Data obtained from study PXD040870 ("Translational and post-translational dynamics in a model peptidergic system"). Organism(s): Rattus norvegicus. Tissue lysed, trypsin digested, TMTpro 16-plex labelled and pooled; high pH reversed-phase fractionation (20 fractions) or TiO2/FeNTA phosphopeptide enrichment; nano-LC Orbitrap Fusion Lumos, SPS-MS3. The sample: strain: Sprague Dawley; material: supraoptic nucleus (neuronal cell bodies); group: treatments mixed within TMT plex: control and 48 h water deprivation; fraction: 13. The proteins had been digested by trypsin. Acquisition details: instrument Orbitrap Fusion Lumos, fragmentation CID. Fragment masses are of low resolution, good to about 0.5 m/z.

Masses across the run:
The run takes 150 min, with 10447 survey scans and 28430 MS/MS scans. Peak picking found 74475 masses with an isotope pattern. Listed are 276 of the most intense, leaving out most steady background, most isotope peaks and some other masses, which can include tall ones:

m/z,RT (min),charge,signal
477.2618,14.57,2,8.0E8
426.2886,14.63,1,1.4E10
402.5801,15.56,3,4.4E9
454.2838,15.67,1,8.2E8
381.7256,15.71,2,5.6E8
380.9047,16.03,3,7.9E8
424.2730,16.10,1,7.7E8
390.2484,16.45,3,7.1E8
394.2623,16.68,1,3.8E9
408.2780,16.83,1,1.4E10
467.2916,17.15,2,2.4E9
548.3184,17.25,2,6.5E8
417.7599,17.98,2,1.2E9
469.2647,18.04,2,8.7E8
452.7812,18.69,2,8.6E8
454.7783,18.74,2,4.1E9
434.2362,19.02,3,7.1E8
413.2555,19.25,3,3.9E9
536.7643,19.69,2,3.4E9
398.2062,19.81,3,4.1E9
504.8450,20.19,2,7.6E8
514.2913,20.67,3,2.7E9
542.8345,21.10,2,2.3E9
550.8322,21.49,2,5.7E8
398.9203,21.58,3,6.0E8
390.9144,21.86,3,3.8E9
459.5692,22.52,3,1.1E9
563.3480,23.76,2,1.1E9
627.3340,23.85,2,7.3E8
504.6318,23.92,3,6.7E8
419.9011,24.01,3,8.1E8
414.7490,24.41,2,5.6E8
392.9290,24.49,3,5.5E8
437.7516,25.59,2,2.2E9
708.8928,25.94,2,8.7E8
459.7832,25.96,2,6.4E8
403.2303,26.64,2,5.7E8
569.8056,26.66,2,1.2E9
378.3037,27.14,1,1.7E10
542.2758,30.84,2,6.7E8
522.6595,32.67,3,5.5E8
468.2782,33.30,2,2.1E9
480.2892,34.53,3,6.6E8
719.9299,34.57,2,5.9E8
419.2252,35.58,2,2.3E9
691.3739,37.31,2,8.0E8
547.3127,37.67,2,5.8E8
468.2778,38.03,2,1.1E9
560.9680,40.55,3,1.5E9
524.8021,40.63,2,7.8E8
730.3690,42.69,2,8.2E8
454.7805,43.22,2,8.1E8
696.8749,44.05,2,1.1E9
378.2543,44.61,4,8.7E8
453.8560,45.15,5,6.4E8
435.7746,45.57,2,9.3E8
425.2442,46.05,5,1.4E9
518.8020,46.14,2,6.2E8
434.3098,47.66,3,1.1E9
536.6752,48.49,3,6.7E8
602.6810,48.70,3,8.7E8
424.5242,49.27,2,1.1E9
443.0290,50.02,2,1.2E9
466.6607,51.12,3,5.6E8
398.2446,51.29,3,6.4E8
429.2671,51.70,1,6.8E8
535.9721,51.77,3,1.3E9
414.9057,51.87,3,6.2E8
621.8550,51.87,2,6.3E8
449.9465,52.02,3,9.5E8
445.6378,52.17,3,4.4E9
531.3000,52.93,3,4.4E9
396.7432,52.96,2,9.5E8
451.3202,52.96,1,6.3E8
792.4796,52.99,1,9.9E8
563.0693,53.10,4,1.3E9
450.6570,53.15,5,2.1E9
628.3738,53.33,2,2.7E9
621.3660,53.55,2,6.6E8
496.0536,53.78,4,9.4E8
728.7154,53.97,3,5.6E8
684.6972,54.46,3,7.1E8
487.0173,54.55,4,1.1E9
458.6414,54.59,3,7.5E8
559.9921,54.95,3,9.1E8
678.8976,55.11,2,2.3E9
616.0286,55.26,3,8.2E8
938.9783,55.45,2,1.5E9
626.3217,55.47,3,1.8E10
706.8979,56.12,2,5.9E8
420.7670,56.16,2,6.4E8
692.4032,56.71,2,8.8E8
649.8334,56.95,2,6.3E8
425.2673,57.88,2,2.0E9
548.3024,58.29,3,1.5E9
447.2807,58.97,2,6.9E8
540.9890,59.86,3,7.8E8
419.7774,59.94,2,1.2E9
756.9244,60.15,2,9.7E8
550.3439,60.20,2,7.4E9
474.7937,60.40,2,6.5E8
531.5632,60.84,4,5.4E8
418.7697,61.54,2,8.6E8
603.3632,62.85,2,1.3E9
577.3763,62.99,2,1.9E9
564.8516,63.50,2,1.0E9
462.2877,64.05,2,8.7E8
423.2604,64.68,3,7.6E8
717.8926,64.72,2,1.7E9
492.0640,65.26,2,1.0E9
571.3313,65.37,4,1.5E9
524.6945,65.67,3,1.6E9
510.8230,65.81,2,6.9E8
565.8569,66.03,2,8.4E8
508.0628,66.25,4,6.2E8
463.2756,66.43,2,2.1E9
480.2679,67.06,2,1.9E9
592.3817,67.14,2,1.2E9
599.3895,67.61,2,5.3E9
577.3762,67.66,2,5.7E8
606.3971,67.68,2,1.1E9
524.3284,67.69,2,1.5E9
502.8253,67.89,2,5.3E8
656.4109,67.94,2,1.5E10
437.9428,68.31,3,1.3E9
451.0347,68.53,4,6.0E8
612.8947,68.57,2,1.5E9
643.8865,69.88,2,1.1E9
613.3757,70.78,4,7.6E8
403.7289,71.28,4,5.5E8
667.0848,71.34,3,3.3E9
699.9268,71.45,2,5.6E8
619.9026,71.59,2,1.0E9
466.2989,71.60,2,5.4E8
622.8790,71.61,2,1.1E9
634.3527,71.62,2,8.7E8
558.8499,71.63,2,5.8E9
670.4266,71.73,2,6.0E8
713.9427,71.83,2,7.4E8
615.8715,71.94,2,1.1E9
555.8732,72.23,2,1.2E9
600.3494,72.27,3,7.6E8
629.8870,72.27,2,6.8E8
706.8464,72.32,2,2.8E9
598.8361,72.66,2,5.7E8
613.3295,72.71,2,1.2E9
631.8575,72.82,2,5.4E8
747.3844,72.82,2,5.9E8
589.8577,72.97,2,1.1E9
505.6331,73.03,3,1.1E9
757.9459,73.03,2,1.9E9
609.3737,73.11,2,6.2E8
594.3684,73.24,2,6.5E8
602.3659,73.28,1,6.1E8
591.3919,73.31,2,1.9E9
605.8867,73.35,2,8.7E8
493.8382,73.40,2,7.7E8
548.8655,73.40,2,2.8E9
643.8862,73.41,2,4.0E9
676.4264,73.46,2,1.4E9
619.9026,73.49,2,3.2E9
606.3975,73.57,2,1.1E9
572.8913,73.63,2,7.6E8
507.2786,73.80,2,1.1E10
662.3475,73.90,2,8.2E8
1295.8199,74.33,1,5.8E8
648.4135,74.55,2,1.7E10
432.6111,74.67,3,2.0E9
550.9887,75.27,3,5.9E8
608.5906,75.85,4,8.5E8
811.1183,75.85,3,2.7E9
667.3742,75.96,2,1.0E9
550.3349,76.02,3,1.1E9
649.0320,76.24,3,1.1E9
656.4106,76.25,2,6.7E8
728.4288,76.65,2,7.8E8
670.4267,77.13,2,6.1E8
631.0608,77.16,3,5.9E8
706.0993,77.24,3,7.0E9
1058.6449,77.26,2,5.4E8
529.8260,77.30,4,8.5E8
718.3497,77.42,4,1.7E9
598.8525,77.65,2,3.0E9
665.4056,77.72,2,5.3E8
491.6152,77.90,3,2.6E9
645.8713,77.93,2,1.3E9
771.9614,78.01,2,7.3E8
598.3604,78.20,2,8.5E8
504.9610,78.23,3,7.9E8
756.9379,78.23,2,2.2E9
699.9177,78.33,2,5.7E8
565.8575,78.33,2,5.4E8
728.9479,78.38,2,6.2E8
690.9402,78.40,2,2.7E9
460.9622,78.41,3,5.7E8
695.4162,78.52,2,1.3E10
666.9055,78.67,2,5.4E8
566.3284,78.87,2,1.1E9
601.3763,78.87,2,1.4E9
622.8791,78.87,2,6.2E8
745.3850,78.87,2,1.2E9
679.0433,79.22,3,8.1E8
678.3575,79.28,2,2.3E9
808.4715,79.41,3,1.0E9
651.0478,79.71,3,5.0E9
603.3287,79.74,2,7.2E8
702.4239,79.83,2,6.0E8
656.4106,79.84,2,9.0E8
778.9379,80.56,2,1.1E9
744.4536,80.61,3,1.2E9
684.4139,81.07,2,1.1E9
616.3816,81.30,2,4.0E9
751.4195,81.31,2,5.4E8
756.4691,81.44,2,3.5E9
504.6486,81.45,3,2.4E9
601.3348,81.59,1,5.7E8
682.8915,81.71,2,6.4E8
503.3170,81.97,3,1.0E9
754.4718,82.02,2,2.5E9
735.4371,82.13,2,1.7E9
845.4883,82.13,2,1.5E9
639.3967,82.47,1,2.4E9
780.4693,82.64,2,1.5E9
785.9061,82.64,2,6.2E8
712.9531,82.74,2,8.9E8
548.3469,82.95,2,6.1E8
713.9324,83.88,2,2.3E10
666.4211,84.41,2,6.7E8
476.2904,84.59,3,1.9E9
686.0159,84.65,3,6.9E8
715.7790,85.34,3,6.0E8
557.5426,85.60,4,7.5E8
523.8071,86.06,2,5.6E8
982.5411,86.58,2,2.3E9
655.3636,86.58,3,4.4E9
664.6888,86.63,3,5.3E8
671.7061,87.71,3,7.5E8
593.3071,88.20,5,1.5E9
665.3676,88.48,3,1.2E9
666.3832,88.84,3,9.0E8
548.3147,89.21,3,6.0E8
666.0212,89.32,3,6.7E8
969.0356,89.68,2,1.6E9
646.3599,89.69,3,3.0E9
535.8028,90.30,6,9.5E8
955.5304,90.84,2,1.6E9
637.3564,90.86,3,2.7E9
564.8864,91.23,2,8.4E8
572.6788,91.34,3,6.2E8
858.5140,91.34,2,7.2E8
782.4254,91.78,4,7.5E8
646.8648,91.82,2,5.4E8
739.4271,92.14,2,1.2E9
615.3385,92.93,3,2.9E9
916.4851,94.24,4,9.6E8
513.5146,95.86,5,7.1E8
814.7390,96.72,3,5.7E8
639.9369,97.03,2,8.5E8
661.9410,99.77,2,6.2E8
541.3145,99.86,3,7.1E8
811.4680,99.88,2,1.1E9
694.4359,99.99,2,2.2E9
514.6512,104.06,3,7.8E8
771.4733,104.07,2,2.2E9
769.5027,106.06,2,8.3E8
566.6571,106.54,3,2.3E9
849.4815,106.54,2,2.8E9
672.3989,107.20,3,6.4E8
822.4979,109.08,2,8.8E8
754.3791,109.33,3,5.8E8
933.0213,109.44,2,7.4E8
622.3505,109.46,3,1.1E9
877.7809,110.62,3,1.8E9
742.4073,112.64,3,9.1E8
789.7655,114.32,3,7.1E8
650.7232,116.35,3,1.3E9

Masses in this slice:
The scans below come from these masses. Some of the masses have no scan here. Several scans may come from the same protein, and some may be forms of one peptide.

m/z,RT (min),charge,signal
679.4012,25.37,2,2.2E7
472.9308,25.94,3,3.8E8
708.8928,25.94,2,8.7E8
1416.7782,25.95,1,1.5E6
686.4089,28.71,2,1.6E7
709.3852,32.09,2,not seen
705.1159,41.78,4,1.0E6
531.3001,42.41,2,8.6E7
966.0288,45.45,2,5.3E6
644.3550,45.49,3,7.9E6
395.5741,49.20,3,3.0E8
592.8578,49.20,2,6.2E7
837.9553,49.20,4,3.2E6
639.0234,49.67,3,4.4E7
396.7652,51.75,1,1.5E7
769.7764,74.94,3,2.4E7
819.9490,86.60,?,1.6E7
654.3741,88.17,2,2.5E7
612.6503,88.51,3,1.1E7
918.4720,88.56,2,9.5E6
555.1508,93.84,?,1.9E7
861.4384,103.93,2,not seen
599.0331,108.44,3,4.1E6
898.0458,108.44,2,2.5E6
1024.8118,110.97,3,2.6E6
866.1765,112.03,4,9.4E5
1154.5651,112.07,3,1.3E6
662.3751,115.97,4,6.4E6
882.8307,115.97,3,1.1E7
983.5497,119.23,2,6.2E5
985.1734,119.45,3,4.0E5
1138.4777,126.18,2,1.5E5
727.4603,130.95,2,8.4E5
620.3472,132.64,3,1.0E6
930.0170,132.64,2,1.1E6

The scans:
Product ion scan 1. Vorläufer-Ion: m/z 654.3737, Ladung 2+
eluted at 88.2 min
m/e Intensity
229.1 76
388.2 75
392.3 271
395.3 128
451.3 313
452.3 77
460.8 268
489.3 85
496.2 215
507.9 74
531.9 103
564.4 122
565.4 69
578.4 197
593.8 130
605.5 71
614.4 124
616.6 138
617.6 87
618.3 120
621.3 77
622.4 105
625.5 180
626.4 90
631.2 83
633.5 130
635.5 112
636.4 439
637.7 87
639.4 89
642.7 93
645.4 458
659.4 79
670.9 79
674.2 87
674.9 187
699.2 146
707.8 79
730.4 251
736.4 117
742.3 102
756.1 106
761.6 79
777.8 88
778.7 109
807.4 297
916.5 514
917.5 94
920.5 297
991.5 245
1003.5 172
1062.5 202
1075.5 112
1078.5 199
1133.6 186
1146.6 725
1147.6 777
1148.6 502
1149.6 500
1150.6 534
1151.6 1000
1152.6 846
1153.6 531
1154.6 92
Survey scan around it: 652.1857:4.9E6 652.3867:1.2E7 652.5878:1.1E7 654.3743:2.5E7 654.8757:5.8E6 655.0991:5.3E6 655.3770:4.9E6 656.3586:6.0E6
Best hit: [TMTpro]-SWASALAAAR
Chance of being right: 0.99
Other candidates: none close
Ions assigned: 229.1 -> y2-17, 388.2 -> y4, 392.3 -> b1, 578.4 -> b2, 621.3 -> a3, 645.4 -> p-18(2+), 659.4 -> y7, 730.4 -> y8, 736.4 -> b4, 807.4 -> b5, 916.5 -> y9, 917.5 -> y9 13C, 920.5 -> b6, 991.5 -> b7, 1062.5 -> b8, 1133.6 -> b9

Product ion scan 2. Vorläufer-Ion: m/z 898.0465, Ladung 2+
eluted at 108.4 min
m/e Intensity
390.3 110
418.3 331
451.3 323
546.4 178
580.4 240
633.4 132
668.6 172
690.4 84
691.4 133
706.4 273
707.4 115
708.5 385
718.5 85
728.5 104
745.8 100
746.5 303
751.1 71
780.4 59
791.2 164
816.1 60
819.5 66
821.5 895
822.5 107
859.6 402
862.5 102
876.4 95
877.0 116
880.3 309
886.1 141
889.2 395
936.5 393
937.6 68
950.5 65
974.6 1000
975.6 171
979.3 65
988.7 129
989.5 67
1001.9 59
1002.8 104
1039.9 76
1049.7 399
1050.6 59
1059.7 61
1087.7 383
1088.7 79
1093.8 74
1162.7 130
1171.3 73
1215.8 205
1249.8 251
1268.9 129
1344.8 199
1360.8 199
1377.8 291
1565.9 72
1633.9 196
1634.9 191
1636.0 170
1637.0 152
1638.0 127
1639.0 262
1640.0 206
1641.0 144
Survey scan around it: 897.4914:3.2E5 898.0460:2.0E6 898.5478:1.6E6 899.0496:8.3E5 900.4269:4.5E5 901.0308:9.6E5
Best hit: [TMTpro]-IQSLLDIQEK[TMTpro]
Chance of being right: 0.99
Other candidates: none close
Ions assigned: 390.3 -> a1, 418.3 -> b1, 451.3 -> y1, 546.4 -> b2, 580.4 -> y2, 633.4 -> b3, 690.4 -> y3-18, 691.4 -> y3-17, 708.5 -> y3, 718.5 -> a4, 728.5 -> b4-18, 746.5 -> b4, 821.5 -> y4, 822.5 -> y4 13C, 859.6 -> b5, 889.2 -> p-18(2+), 936.5 -> y5, 937.6 -> y5 13C, 974.6 -> b6, 975.6 -> b6 13C, 1049.7 -> y6, 1050.6 -> y6 13C, 1059.7 -> a7, 1087.7 -> b7, 1088.7 -> b7 13C, 1162.7 -> y7, 1215.8 -> b8, 1249.8 -> y8, 1344.8 -> b9, 1360.8 -> y9-17, 1377.8 -> y9

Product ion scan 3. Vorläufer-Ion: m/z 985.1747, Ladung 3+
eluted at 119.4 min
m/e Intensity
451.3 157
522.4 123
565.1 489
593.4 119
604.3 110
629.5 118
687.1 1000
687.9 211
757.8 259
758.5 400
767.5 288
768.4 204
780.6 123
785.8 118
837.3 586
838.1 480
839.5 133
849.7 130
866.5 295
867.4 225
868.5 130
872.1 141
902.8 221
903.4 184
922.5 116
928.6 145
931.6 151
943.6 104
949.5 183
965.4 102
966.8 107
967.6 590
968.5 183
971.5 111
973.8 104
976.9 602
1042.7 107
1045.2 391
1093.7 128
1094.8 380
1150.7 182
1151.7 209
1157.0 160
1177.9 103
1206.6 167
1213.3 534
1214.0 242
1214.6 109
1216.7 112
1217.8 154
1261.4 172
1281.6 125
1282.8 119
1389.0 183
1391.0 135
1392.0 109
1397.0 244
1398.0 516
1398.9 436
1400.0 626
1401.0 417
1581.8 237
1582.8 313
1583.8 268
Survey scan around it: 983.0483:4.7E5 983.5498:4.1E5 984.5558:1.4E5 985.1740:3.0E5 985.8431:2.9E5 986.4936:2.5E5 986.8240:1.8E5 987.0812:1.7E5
Best hit: [TMTpro]-EFK[TMTpro]DEDWNMGNIVYTLTNR
Chance of being right: 0.99
Other candidates: none close
Ions assigned: 565.1 -> b4(2+), 604.3 -> y5, 629.5 -> b5(2+), 687.1 -> b6(2+), 767.5 -> y6, 837.3 -> b8(2+), 866.5 -> y7, 902.8 -> b9(2+), 1093.7 -> y9, 1150.7 -> y10, 1281.6 -> y11, 1581.8 -> y13

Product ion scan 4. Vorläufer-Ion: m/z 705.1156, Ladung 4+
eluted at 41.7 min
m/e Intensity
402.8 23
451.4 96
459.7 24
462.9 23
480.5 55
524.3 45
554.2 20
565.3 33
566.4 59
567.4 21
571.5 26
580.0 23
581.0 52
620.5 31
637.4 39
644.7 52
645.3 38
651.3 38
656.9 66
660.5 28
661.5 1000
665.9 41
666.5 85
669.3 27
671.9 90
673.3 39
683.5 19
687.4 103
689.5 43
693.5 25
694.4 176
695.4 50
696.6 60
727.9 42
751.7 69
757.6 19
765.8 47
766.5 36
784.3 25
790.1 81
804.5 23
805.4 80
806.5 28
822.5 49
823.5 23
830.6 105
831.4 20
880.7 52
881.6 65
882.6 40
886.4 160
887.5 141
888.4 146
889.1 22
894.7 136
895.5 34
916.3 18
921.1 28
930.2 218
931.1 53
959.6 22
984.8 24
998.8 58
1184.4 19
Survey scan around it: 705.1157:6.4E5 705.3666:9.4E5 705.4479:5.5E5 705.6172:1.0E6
Best hit: [TMTpro]-RSPGSEEIQNQEQAHQGADK[TMTpro]
Chance of being right: 0.99
Other candidates: none close
Ions assigned: 451.4 -> y1, 566.4 -> y2, 567.4 -> y2 13C, 637.4 -> y3, 645.3 -> b3, 694.4 -> y4, 695.4 -> y4 13C, 790.1 -> b19(3+), 804.5 -> y5-18, 822.5 -> y5, 823.5 -> y5 13C, 830.6 -> b12(2+), 886.4 -> y13(2+), 894.7 -> b13(2+), 930.2 -> b14(2+), 959.6 -> y6

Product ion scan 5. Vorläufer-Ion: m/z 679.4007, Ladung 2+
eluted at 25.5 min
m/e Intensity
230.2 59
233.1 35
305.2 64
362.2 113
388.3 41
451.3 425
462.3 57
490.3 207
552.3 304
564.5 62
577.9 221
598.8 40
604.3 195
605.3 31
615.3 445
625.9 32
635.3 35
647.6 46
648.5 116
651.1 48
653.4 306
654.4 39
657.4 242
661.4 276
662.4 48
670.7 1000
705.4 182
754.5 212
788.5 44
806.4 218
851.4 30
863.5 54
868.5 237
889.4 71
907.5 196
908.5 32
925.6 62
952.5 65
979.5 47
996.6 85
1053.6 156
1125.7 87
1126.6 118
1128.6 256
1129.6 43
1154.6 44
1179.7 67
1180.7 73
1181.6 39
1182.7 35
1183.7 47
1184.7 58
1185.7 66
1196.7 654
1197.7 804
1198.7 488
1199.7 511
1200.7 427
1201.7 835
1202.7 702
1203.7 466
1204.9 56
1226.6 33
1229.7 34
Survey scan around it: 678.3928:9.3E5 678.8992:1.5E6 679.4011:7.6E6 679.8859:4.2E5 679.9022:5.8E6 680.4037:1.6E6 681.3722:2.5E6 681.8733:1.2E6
Best hit: [TMTpro]-GQNTTTK[TMTpro]
Chance of being right: 0.99
Other candidates: none close
Ions assigned: 362.2 -> b1, 451.3 -> y1, 462.3 -> a2, 490.3 -> b2, 552.3 -> y2, 604.3 -> b3, 605.3 -> b3 13C, 635.3 -> y3-18, 653.4 -> y3, 654.4 -> y3 13C, 670.7 -> p-18(2+), 705.4 -> b4, 754.5 -> y4, 788.5 -> b5-18, 806.4 -> b5, 851.4 -> y5-17, 868.5 -> y5, 889.4 -> b6-18, 907.5 -> b6, 908.5 -> b6 13C, 979.5 -> y6-17, 996.6 -> y6

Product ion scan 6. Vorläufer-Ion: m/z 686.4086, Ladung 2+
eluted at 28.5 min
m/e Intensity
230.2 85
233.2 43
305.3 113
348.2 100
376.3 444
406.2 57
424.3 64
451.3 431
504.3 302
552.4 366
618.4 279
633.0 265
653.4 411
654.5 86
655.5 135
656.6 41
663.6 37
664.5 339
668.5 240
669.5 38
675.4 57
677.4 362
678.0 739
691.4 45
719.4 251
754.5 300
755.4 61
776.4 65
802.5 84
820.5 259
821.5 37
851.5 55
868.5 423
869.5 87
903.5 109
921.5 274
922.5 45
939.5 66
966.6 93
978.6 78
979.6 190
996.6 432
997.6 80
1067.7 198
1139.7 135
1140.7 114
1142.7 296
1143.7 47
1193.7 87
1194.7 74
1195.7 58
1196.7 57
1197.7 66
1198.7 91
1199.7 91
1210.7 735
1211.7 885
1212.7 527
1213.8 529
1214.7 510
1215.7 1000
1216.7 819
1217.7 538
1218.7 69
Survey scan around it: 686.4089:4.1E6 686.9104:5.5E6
Best hit: [TMTpro]-AQNTTTK[TMTpro]
Chance of being right: 0.95
Other candidates: none close
Ions assigned: 348.2 -> a1, 376.3 -> b1, 451.3 -> y1, 504.3 -> b2, 552.4 -> y2, 618.4 -> b3, 653.4 -> y3, 654.5 -> y3 13C, 677.4 -> p-18(2+), 691.4 -> a4, 719.4 -> b4, 754.5 -> y4, 755.4 -> y4 13C, 802.5 -> b5-18, 820.5 -> b5, 821.5 -> b5 13C, 851.5 -> y5-17, 868.5 -> y5, 869.5 -> y5 13C, 903.5 -> b6-18, 921.5 -> b6, 922.5 -> b6 13C, 978.6 -> y6-18, 979.6 -> y6-17, 996.6 -> y6, 997.6 -> y6 13C

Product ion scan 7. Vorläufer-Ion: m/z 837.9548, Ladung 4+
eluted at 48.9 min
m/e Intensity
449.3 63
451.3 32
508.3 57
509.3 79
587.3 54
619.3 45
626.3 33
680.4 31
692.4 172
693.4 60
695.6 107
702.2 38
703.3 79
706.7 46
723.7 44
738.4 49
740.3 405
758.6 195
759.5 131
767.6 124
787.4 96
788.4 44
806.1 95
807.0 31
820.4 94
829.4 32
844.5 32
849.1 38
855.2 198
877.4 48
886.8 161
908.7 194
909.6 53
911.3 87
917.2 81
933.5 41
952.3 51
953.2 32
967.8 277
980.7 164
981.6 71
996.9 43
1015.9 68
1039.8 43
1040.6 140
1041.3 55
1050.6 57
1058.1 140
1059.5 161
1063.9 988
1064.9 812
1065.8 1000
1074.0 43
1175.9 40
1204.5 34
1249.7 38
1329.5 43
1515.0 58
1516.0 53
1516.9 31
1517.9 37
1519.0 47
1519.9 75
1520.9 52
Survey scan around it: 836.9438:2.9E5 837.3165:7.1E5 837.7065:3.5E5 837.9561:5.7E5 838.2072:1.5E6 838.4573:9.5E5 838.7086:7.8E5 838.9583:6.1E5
Best hit: [TMTpro]-GSP[Oxidation]GPAGP[Oxidation]K[TMTpro]GSP[Oxidation]GEAGRP[Oxidation]GEAGLP[Oxidation]GAK[TMTpro]
Chance of being right: 0.65
Other candidates: [TMTpro]-GSP[Oxidation]GP[Oxidation]AGPK[TMTpro]GSP[Oxidation]GEAGRP[Oxidation]GEAGLP[Oxidation]GAK[TMTpro] (prob. 0.05)
Same sequence; the site is what is uncertain.
Ions assigned (top candidate): 449.3 -> b2, 451.3 -> y1, 619.3 -> b4, 692.4 -> y4, 693.4 -> y4 13C, 695.6 -> b9(2+), 758.6 -> b11-18(2+) or y13(2+), 767.6 -> b11(2+), 787.4 -> b6, 788.4 -> b6 13C, 806.1 -> b20(3+), 844.5 -> b7, 855.2 -> y21(3+), 886.8 -> b23(3+), 908.7 -> y16(2+), 911.3 -> y23(3+), 917.2 -> b14(2+), 933.5 -> y7, 967.8 -> y25(3+), 980.7 -> y18(2+), 1059.5 -> b17(2+)

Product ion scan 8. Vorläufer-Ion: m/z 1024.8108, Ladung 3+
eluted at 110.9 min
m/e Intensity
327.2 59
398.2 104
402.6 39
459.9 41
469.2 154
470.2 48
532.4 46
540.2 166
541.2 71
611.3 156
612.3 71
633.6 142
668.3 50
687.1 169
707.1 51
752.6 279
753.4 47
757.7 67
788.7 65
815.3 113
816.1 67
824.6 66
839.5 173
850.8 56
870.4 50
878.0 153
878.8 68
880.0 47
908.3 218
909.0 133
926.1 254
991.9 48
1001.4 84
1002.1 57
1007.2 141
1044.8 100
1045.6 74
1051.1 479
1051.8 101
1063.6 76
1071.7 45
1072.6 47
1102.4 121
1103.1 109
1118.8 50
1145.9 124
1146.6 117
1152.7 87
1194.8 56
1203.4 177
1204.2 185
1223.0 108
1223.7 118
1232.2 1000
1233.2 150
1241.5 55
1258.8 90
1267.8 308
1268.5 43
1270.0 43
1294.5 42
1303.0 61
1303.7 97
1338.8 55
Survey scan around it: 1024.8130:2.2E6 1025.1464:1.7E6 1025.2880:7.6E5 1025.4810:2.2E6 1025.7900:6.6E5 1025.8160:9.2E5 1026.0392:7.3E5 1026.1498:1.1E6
Best hit: [Acetyl]-AAAAAAAAGDSDSWDADTFSMEDPVRK[TMTpro]
Chance of being right: 0.99
Other candidates: none close
Ions assigned: 327.2 -> b4, 398.2 -> b5, 459.9 -> y5(2+), 469.2 -> b6, 470.2 -> b6 13C, 540.2 -> b7, 541.2 -> b7 13C, 611.3 -> b8, 612.3 -> b8 13C, 633.6 -> y8(2+), 668.3 -> b9, 707.1 -> y9(2+), 815.3 -> y11(2+), 870.4 -> b11, 908.3 -> y13(2+), 1001.4 -> y14(2+), 1044.8 -> y15(2+), 1072.6 -> b13, 1102.4 -> y16(2+), 1145.9 -> y17(2+), 1203.4 -> y18(2+)

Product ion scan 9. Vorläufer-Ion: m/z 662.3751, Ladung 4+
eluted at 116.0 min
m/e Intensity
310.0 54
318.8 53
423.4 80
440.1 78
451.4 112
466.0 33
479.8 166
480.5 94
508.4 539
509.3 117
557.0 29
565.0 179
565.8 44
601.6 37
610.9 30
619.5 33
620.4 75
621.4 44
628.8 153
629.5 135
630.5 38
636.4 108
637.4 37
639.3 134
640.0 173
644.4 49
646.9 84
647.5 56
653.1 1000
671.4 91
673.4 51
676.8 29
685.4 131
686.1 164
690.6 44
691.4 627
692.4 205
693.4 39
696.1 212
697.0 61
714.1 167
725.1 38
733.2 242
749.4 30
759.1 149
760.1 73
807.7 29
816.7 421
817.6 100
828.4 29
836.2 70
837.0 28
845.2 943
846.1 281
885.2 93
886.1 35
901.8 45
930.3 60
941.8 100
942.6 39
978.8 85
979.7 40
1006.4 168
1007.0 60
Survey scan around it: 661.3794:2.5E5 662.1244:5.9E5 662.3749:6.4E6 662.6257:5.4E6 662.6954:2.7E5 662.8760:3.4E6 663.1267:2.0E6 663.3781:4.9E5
Best hit: [TMTpro]-IDSAPGLGDFLQLHIEQGK[TMTpro]
Chance of being right: 0.99
Other candidates: none close
Ions assigned: 423.4 -> b6(2+), 451.4 -> y1, 508.4 -> y2, 509.3 -> y2 13C, 565.0 -> y7(2+), 620.4 -> b3, 636.4 -> y3, 637.4 -> y3 13C, 639.3 -> b10(2+), 653.1 -> y15(3+), 673.4 -> b4-18, 685.4 -> y9(2+), 691.4 -> b4, 692.4 -> b4 13C, 696.1 -> b11(2+), 759.1 -> y10(2+), 816.7 -> y11(2+) or b13(2+), 845.2 -> y12(2+), 885.2 -> b14(2+), 941.8 -> b15(2+), 978.8 -> y15(2+), 1006.4 -> b16(2+)

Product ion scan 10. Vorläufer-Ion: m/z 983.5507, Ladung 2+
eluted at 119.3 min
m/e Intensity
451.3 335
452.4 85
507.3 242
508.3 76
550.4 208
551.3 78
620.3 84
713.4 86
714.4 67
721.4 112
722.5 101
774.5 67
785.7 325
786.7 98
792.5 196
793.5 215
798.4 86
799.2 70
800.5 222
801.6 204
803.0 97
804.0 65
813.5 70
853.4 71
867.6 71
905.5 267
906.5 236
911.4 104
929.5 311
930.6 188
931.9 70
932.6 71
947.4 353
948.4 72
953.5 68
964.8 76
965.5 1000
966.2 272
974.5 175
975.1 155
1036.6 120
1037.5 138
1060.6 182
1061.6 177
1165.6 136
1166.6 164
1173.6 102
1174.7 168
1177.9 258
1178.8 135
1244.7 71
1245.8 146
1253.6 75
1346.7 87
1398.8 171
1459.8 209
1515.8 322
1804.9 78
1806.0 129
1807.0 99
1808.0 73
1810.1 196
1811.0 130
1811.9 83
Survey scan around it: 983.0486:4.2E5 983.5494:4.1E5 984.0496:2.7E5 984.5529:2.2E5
Best hit: [TMTpro]-SDLTALMESYVK[TMTpro] picked at isotope +1
Chance of being right: 0.99
Other candidates: none close
Ions assigned: 451.3 -> y1, 452.4 -> y1 13C, 507.3 -> b2, 508.3 -> b2 13C, 550.4 -> y2, 551.3 -> y2 13C, 620.3 -> b3, 713.4 -> y3, 721.4 -> b4, 774.5 -> b5-18, 792.5 -> b5, 800.5 -> y4, 905.5 -> b6, 929.5 -> y5, 930.6 -> y5 13C, 1036.6 -> b7, 1060.6 -> y6, 1165.6 -> b8, 1173.6 -> y7, 1244.7 -> y8

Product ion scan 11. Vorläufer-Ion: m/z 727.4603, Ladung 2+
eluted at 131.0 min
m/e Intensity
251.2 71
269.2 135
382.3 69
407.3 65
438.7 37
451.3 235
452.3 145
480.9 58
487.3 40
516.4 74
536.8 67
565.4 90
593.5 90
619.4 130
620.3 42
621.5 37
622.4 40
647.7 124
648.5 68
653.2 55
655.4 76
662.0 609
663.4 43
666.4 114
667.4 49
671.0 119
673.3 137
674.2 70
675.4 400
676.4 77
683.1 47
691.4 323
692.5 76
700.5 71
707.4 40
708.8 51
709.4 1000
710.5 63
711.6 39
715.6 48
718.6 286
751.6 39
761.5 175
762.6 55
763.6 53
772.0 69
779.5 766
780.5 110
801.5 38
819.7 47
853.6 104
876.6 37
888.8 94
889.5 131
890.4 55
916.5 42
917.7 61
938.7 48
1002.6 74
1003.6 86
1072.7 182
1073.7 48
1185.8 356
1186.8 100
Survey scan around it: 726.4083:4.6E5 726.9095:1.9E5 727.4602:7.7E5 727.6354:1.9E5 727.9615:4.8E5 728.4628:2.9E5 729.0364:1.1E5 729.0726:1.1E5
Best hit: [TMTpro]-FLTLPPVLHL
Chance of being right: 0.99
Other candidates: none close
Ions assigned: 251.2 -> y2-18, 269.2 -> y2, 382.3 -> y3, 452.3 -> b1, 565.4 -> b2, 648.5 -> b3-18, 662.0 -> b9(2+), 666.4 -> b3, 667.4 -> b3 13C, 675.4 -> y6, 676.4 -> y6 13C, 718.6 -> p-18(2+), 751.6 -> a4, 761.5 -> b4-18, 762.6 -> b4-18 13C, 779.5 -> b4, 780.5 -> b4 13C, 876.6 -> b5, 889.5 -> y8, 890.4 -> y8 13C, 1002.6 -> y9, 1072.7 -> b7, 1073.7 -> b7 13C, 1185.8 -> b8, 1186.8 -> b8 13C

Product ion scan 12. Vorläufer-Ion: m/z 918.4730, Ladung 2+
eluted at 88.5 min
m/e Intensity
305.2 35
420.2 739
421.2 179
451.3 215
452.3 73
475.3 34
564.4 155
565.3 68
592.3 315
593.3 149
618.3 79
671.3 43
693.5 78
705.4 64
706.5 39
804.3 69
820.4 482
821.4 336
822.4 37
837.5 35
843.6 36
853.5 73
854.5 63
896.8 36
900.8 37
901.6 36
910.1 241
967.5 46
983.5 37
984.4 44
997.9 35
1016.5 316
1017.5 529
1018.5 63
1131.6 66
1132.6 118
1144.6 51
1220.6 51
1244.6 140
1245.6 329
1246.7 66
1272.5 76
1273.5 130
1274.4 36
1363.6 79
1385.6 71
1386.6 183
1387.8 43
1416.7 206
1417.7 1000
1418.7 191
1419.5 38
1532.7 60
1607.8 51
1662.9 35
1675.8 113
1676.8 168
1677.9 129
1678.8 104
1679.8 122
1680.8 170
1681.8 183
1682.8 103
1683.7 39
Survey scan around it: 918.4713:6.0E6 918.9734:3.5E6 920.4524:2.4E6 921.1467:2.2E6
Best hit: [TMTpro]-N[Deamidated]GDIDYC[Carbamidomethyl]ELK[TMTpro]
Chance of being right: 0.99
Other candidates: none close
Ions assigned: 420.2 -> b1, 421.2 -> b1 13C, 451.3 -> y1, 452.3 -> y1 13C, 564.4 -> y2, 565.3 -> y2 13C, 592.3 -> b3, 593.3 -> b3 13C, 693.5 -> y3, 705.4 -> b4, 706.5 -> b4 13C, 820.4 -> b5, 853.5 -> y4, 983.5 -> b6, 1016.5 -> y5, 1131.6 -> y6, 1244.6 -> y7, 1272.5 -> b8, 1385.6 -> b9, 1416.7 -> y9

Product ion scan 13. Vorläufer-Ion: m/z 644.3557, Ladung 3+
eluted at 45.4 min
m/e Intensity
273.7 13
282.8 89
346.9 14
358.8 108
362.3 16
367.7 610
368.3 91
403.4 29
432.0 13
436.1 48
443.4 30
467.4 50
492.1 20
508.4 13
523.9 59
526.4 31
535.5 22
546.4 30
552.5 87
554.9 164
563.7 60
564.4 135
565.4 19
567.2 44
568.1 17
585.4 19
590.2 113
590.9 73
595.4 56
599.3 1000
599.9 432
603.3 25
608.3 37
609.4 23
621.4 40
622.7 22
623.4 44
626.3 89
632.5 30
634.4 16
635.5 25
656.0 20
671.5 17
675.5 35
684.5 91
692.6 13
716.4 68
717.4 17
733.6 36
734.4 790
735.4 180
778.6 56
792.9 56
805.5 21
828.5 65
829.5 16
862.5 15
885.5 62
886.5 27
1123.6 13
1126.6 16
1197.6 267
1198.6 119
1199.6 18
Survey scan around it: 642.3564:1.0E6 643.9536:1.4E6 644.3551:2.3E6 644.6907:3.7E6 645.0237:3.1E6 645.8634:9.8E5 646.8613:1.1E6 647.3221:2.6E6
Best hit: [TMTpro]-GPSGPQGPSGAP[Oxidation]GP[Oxidation]K[TMTpro]
Chance of being right: 0.90
Other candidates: none close
Ions assigned: 282.8 -> y2(2+), 362.3 -> b1, 367.7 -> y4(2+), 403.4 -> y5(2+), 443.4 -> b7(2+), 523.9 -> y8(2+), 526.4 -> b9-18(2+), 535.5 -> b9(2+), 552.5 -> y9(2+), 554.9 -> b10-18(2+), 563.7 -> b10(2+), 564.4 -> y2, 565.4 -> y2 13C, 590.2 -> b11-18(2+), 599.3 -> b11(2+), 603.3 -> b4, 621.4 -> y3, 675.5 -> b13-18(2+), 684.5 -> b13(2+) or y12-18(2+), 716.4 -> y4-18, 717.4 -> y4-18 13C, 734.4 -> y4, 735.4 -> y4 13C, 805.5 -> y5, 828.5 -> b6, 829.5 -> b6 13C, 885.5 -> b7, 886.5 -> b7 13C, 1126.6 -> b10, 1197.6 -> b11, 1198.6 -> b11 13C

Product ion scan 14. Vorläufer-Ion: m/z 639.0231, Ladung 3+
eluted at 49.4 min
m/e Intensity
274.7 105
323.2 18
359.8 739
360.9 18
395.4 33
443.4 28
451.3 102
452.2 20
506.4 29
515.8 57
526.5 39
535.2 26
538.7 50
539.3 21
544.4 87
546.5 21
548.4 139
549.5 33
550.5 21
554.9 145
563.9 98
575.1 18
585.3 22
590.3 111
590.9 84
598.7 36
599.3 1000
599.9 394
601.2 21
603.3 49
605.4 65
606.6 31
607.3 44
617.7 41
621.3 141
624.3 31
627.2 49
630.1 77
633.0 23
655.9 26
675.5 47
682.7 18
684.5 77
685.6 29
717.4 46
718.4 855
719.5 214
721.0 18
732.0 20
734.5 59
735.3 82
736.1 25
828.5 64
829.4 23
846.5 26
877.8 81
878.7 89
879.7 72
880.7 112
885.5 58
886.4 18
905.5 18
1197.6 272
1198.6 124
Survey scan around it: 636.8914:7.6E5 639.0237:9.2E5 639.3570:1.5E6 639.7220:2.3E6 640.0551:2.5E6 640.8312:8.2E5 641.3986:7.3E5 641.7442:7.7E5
Compared with scan 13, the neutral mass is about 16.00 Da lighter. Recurring here: scan 13's b4, b7, b7(2+), b10(2+), b11 and b11(2+). Moved by the same mass, divided by the ion's charge: scan 13's y2 to 548.4, y2(2+) to 274.7, y3 to 605.4, y4 to 718.4, y4(2+) to 359.8.
Best hit: [TMTpro]-GPSGPQGPSGAP[Oxidation]GPK[TMTpro]
Chance of being right: 0.75
Other candidates: none close
Ions assigned: 274.7 -> y2(2+), 359.8 -> y4(2+), 395.4 -> y5(2+), 443.4 -> b7(2+), 451.3 -> y1, 452.2 -> y1 13C, 515.8 -> y8(2+), 544.4 -> y9(2+), 548.4 -> y2, 549.5 -> y2 13C, 554.9 -> b10-18(2+), 563.9 -> b10(2+), 585.3 -> b4-18, 590.3 -> b11-18(2+), 599.3 -> b11(2+), 603.3 -> b4, 605.4 -> y3, 606.6 -> y3 13C, 655.9 -> b12(2+), 684.5 -> b13(2+), 718.4 -> y4, 719.5 -> y4 13C, 846.5 -> y6, 885.5 -> b7, 886.4 -> b7 13C, 1197.6 -> b11, 1198.6 -> b11 13C

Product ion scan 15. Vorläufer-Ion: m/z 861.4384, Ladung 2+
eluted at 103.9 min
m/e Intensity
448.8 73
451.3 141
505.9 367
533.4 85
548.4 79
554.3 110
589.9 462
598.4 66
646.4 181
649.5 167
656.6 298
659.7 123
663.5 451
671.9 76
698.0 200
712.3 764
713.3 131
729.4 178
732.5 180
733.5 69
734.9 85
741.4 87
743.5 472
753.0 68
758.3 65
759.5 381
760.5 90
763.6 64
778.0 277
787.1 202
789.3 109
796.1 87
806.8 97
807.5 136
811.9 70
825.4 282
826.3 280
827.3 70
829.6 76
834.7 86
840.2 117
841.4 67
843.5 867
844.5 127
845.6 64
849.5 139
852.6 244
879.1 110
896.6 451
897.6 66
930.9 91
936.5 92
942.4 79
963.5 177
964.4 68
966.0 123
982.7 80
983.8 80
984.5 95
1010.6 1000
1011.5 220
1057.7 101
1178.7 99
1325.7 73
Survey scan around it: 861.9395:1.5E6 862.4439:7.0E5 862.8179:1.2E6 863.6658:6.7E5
Best hit: [TMTpro]-VELLHNPAFC[Carbamidomethyl]SM
Chance of being right: 0.99
Other candidates: none close
Ions assigned: 505.9 -> b6(2+), 533.4 -> b2, 554.3 -> b7(2+), 589.9 -> b8(2+), 646.4 -> b3, 659.7 -> y11(2+), 663.5 -> b9(2+), 712.3 -> y6, 713.3 -> y6 13C, 741.4 -> b4-18, 743.5 -> b10(2+), 759.5 -> b4, 760.5 -> b4 13C, 787.1 -> b11(2+), 826.3 -> y7, 827.3 -> y7 13C, 852.6 -> p-18(2+), 896.6 -> b5, 897.6 -> b5 13C, 963.5 -> y8, 964.4 -> y8 13C, 982.7 -> a6, 1010.6 -> b6, 1011.5 -> b6 13C, 1178.7 -> b8, 1325.7 -> b9

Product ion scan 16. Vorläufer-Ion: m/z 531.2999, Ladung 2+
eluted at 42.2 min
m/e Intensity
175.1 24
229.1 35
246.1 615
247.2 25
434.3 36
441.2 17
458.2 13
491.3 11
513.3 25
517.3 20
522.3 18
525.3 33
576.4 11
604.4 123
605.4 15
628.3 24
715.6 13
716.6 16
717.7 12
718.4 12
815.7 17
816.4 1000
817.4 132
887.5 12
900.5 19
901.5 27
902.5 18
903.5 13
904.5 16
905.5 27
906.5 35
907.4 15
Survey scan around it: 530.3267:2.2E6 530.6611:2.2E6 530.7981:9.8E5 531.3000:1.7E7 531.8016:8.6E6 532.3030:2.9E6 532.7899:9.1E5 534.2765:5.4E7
Best hit: [TMTpro]-EGIPDAR
Chance of being right: 0.90
Other candidates: none close
Ions assigned: 175.1 -> y1, 229.1 -> y2-17, 246.1 -> y2, 434.3 -> b1, 604.4 -> b3, 605.4 -> b3 13C, 628.3 -> y6, 816.4 -> b5, 817.4 -> b5 13C, 887.5 -> b6

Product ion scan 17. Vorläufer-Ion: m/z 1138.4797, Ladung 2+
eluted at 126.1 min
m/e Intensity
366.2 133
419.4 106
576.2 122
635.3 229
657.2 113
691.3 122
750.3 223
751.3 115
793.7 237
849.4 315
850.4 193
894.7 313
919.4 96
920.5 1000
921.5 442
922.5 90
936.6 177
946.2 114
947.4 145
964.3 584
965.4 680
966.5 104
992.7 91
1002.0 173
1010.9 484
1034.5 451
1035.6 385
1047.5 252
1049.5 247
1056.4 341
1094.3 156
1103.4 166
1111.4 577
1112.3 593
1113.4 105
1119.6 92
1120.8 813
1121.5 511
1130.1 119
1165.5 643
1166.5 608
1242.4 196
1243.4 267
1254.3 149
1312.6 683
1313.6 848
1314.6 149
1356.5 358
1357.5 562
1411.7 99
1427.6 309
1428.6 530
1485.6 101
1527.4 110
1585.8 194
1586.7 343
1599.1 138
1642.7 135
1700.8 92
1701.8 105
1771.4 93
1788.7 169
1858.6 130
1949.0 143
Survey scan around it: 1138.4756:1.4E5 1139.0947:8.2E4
Best hit: [TMTpro]-NSEDGLNMFDGTDSC[Carbamidomethyl]YF
Chance of being right: 0.99
Other candidates: none close
Ions assigned: 419.4 -> b1, 576.2 -> y4, 635.3 -> b3, 691.3 -> y5, 750.3 -> b4, 751.3 -> b4 13C, 849.4 -> y7, 850.4 -> y7 13C, 920.5 -> b6, 921.5 -> b6 13C, 946.2 -> y8-18, 964.3 -> y8, 1034.5 -> b7, 1111.4 -> y9, 1165.5 -> b8, 1242.4 -> y10, 1312.6 -> b9, 1356.5 -> y11, 1427.6 -> b10, 1585.8 -> b12, 1700.8 -> b13, 1701.8 -> b13 13C

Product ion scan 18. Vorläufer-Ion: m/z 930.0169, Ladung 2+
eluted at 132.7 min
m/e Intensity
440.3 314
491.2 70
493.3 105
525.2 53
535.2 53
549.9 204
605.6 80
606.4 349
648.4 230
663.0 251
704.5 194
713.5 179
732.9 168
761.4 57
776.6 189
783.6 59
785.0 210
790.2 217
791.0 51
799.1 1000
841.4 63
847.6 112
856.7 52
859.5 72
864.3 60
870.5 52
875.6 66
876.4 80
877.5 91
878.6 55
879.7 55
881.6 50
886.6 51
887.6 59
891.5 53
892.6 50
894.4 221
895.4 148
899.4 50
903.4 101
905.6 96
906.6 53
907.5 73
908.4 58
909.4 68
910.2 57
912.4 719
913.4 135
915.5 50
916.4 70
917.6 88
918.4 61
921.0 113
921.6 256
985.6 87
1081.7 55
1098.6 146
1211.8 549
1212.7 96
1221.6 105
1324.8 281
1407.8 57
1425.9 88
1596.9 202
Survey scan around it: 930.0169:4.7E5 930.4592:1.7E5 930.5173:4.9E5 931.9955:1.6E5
Best hit: [TMTpro]-HLDLSDLILTGNPF
Chance of being right: 0.99
Other candidates: none close
Ions assigned: 535.2 -> y5, 549.9 -> b7(2+), 606.4 -> b8(2+), 648.4 -> y6, 663.0 -> b9(2+), 713.5 -> b10(2+), 761.4 -> y7, 783.6 -> b4, 799.1 -> b12(2+), 847.6 -> b13(2+), 870.5 -> b5, 921.0 -> p-18(2+), 985.6 -> b6, 1098.6 -> b7, 1211.8 -> b8, 1212.7 -> b8 13C, 1324.8 -> b9, 1407.8 -> b10-18, 1425.9 -> b10, 1596.9 -> b12

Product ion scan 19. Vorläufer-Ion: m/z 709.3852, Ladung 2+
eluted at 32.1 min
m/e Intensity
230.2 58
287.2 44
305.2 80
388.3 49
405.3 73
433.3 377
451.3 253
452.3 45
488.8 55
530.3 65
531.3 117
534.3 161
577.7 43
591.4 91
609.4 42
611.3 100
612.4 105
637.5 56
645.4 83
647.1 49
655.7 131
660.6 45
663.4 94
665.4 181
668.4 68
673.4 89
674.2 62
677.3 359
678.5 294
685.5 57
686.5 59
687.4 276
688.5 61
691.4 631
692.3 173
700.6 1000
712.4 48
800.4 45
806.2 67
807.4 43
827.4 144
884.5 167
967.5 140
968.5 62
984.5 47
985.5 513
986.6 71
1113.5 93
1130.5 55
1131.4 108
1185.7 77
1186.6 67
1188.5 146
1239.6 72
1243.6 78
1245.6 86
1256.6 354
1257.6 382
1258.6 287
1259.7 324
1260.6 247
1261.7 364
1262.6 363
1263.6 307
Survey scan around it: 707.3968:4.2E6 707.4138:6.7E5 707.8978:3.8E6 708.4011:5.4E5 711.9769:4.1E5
Best hit: [TMTpro]-QTGN[Deamidated]TC[Carbamidomethyl]K[TMTpro]
Chance of being right: 0.98
Other candidates: none close
Ions assigned: 405.3 -> a1, 433.3 -> b1, 451.3 -> y1, 452.3 -> y1 13C, 534.3 -> b2, 591.4 -> b3, 611.3 -> y2, 700.6 -> p-18(2+), 712.4 -> y3, 827.4 -> y4, 884.5 -> y5, 967.5 -> b6, 985.5 -> y6, 986.6 -> y6 13C

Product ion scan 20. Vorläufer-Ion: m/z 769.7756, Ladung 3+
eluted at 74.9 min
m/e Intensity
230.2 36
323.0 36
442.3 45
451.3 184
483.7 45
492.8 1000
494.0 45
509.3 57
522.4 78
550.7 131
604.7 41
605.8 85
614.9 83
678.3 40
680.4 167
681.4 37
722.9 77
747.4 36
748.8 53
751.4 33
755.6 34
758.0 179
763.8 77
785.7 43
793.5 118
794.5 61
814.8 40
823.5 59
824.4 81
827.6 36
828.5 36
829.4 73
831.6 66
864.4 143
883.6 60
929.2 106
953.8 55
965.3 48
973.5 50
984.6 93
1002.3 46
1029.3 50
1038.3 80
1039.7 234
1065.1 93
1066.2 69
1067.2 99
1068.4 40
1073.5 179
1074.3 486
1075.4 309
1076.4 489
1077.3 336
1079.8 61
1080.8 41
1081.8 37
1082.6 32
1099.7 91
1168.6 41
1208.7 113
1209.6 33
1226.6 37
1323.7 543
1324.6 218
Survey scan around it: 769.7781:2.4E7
Best hit: [TMTpro]-GFGNIATNEDTK[TMTpro]K[TMTpro]
Chance of being right: 0.99
Other candidates: none close
Ions assigned: 451.3 -> y1, 492.8 -> y3(2+), 509.3 -> b2, 550.7 -> y4(2+), 614.9 -> y5(2+), 680.4 -> b4, 681.4 -> b4 13C, 758.0 -> y8(2+), 793.5 -> b5, 794.5 -> b5 13C, 864.4 -> b6, 883.6 -> y2, 929.2 -> b12(2+), 973.5 -> y12(2+), 984.6 -> y3, 1099.7 -> y4, 1208.7 -> b9, 1209.6 -> b9 13C, 1323.7 -> b10, 1324.6 -> b10 13C

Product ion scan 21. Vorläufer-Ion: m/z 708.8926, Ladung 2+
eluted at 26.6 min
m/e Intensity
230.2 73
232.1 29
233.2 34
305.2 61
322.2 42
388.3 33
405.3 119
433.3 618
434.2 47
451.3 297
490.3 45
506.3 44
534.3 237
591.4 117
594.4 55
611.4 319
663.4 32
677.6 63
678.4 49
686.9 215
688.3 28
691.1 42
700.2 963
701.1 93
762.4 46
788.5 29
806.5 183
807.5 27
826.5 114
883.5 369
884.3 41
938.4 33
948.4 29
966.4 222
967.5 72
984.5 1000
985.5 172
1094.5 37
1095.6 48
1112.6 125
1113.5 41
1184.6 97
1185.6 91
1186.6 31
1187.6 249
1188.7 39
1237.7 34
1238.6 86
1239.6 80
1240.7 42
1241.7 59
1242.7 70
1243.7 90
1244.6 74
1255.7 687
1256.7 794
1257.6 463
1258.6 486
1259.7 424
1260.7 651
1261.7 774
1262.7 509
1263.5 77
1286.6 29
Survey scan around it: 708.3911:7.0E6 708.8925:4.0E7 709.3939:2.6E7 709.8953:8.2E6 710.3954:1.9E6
Compared with scan 19, this peptide measures about 0.99 Da lighter. The peaks in common include that scan's b1, b2, b3, y1 and y2.
Best hit: [TMTpro]-QTGNTC[Carbamidomethyl]K[TMTpro]
Chance of being right: 0.98
Other candidates: none close
Ions assigned: 405.3 -> a1, 433.3 -> b1, 451.3 -> y1, 506.3 -> a2, 534.3 -> b2, 591.4 -> b3, 594.4 -> y2-17, 611.4 -> y2, 688.3 -> b4-17, 700.2 -> p-18(2+), 788.5 -> b5-18, 806.5 -> b5, 807.5 -> b5 13C, 826.5 -> y4, 883.5 -> y5, 884.3 -> y5 13C, 948.4 -> b6-18, 966.4 -> b6, 984.5 -> y6, 985.5 -> y6 13C

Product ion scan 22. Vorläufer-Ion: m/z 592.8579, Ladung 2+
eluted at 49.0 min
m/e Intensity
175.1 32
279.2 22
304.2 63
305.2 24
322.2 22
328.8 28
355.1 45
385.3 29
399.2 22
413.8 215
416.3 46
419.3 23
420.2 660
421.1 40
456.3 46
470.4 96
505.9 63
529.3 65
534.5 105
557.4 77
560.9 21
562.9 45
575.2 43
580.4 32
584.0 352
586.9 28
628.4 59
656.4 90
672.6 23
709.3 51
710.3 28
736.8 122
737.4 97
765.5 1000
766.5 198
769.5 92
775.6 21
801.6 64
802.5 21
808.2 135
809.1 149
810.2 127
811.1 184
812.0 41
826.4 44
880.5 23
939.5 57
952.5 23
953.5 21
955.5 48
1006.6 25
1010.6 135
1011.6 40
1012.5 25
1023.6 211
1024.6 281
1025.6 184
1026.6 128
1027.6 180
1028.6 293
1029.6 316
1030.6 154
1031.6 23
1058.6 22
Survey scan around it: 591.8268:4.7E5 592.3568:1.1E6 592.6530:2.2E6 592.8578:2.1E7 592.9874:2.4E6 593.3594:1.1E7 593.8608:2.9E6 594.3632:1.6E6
Best hit: [TMTpro]-DHVLGLAR
Chance of being right: 0.99
Other candidates: none close
Ions assigned: 175.1 -> y1, 399.2 -> y4-17, 413.8 -> b5(2+), 416.3 -> y4, 420.2 -> b1, 421.1 -> b1 13C, 470.4 -> b6(2+), 557.4 -> b2, 584.0 -> p-18(2+), 656.4 -> b3, 765.5 -> y7, 766.5 -> y7 13C, 769.5 -> b4, 826.4 -> b5, 939.5 -> b6, 1010.6 -> b7, 1011.6 -> b7 13C

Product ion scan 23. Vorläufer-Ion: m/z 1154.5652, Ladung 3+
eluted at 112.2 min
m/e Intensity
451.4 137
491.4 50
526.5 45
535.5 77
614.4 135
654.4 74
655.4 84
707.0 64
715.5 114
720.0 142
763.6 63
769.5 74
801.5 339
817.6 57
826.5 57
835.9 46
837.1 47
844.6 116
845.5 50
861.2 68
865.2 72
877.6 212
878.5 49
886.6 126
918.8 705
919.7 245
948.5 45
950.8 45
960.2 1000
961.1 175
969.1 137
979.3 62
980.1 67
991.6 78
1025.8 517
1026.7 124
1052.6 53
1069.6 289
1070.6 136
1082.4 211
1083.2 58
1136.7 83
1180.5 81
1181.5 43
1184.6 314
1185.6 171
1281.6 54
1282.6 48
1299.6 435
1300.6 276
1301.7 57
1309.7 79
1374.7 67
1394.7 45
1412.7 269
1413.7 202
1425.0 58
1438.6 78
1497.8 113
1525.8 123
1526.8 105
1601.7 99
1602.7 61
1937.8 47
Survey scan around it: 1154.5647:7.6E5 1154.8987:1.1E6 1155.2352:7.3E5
Best hit: [TMTpro]-SVYDGPEQEEYSTFIIDDPQETYK[TMTpro]
Chance of being right: 0.99
Other candidates: none close
Ions assigned: 451.4 -> y1, 491.4 -> b2, 535.5 -> y6(2+), 614.4 -> y2, 654.4 -> b3, 655.4 -> b9(2+), 707.0 -> y9(2+), 715.5 -> y3, 720.0 -> b10(2+), 763.6 -> y10(2+), 769.5 -> b4, 801.5 -> b11(2+), 835.9 -> b12-18(2+), 837.1 -> y11(2+), 844.6 -> y4, 845.5 -> y4 13C, 886.6 -> b13-18(2+), 960.2 -> b14-18(2+), 969.1 -> b14(2+), 1025.8 -> b15(2+), 1069.6 -> y6, 1070.6 -> y6 13C, 1082.4 -> b16(2+), 1180.5 -> b8, 1181.5 -> b8 13C, 1184.6 -> y7, 1185.6 -> y7 13C, 1299.6 -> y8, 1300.6 -> y8 13C, 1394.7 -> y9-18, 1412.7 -> y9, 1413.7 -> y9 13C, 1438.6 -> b10, 1525.8 -> y10, 1526.8 -> y10 13C, 1601.7 -> b11, 1602.7 -> b11 13C

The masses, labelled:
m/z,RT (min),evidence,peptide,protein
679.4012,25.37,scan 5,[TMTpro]-GQNTTTK[TMTpro],Maged1
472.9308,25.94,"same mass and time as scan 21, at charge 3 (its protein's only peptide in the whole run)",[TMTpro]-QTGNTC[Carbamidomethyl]K[TMTpro],Syp (rests on one peptide)
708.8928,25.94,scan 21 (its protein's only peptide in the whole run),[TMTpro]-QTGNTC[Carbamidomethyl]K[TMTpro],Syp (rests on one peptide)
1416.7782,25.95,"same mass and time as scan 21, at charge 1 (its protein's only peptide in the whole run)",[TMTpro]-QTGNTC[Carbamidomethyl]K[TMTpro],Syp (rests on one peptide)
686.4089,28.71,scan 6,[TMTpro]-AQNTTTK[TMTpro],Maged1
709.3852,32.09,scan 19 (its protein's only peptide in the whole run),[TMTpro]-QTGN[Deamidated]TC[Carbamidomethyl]K[TMTpro],Syp (rests on one peptide)
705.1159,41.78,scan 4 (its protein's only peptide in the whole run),[TMTpro]-RSPGSEEIQNQEQAHQGADK[TMTpro],Sytl5 (rests on one peptide)
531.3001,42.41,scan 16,[TMTpro]-EGIPDAR,C3
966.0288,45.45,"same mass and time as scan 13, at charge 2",[TMTpro]-GPSGPQGPSGAP[Oxidation]GP[Oxidation]K[TMTpro],Col1a1
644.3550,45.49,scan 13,[TMTpro]-GPSGPQGPSGAP[Oxidation]GP[Oxidation]K[TMTpro],Col1a1
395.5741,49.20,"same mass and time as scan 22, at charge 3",[TMTpro]-DHVLGLAR,C3
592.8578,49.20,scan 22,[TMTpro]-DHVLGLAR,C3
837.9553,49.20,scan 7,[TMTpro]-GSP[Oxidation]GPAGP[Oxidation]K[TMTpro]GSP[Oxidation]GEAGRP[Oxidation]GEAGLP[Oxidation]GAK[TMTpro] (uncertain),"Col1a1, if the peptide is right"
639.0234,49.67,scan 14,[TMTpro]-GPSGPQGPSGAP[Oxidation]GPK[TMTpro] (uncertain),"Col1a1, if the peptide is right"
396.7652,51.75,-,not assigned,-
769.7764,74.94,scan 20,[TMTpro]-GFGNIATNEDTK[TMTpro]K[TMTpro],Fgb
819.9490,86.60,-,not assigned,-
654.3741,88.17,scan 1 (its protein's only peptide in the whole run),[TMTpro]-SWASALAAAR,Cers1 (rests on one peptide)
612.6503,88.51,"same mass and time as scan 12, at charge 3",[TMTpro]-N[Deamidated]GDIDYC[Carbamidomethyl]ELK[TMTpro],Nrxn3
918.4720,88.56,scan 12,[TMTpro]-N[Deamidated]GDIDYC[Carbamidomethyl]ELK[TMTpro],Nrxn3
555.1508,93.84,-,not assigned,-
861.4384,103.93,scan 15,[TMTpro]-VELLHNPAFC[Carbamidomethyl]SM,C3
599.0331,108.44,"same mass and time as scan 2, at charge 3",[TMTpro]-IQSLLDIQEK[TMTpro],Usp7
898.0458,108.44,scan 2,[TMTpro]-IQSLLDIQEK[TMTpro],Usp7
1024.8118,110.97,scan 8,[Acetyl]-AAAAAAAAGDSDSWDADTFSMEDPVRK[TMTpro],Eif3j
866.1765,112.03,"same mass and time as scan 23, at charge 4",[TMTpro]-SVYDGPEQEEYSTFIIDDPQETYK[TMTpro],Rasa3
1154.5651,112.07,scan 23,[TMTpro]-SVYDGPEQEEYSTFIIDDPQETYK[TMTpro],Rasa3
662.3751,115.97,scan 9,[TMTpro]-IDSAPGLGDFLQLHIEQGK[TMTpro],Nrxn3
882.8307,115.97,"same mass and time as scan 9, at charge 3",[TMTpro]-IDSAPGLGDFLQLHIEQGK[TMTpro],Nrxn3
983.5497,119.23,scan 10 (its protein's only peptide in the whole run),[TMTpro]-SDLTALMESYVK[TMTpro] picked at isotope +1,Cntf (rests on one peptide)
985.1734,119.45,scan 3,[TMTpro]-EFK[TMTpro]DEDWNMGNIVYTLTNR,Gbe1
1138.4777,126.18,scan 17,[TMTpro]-NSEDGLNMFDGTDSC[Carbamidomethyl]YF,Gbe1
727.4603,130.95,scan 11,[TMTpro]-FLTLPPVLHL,Usp7
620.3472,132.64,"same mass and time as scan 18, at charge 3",[TMTpro]-HLDLSDLILTGNPF,Ntrk2 (or a close relative)
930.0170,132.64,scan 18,[TMTpro]-HLDLSDLILTGNPF,Ntrk2 (or a close relative)

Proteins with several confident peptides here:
- Scans 2 and 11: 2 peptides of Ubiquitin carboxyl-terminal hydrolase 7 (Usp7, Q4VSI4). These scans cover residues 396-405 and 1025-1034 of its 1103 residues.
- Scans 3 and 17: 2 peptides of 1,4-alpha-glucan branching enzyme (Gbe1, A0A0G2JTB2). These scans cover residues 295-311 and 449-467 of its 727 residues.
- Scans 5 and 6: 2 peptides of Melanoma-associated antigen D1 (Maged1, Q9ES73). These scans cover residues 85-91 and 150-156 of its 775 residues.
- Scans 9 and 12: 2 peptides of Neurexin-3 (Nrxn3, Q07310). These scans cover residues 855-864 and 1138-1156 of its 1578 residues.
- Scans 15, 16 and 22: 3 peptides of Complement C3 (C3, P01026). These scans cover residues 428-434, 741-748 and 864-875 of its 1663 residues.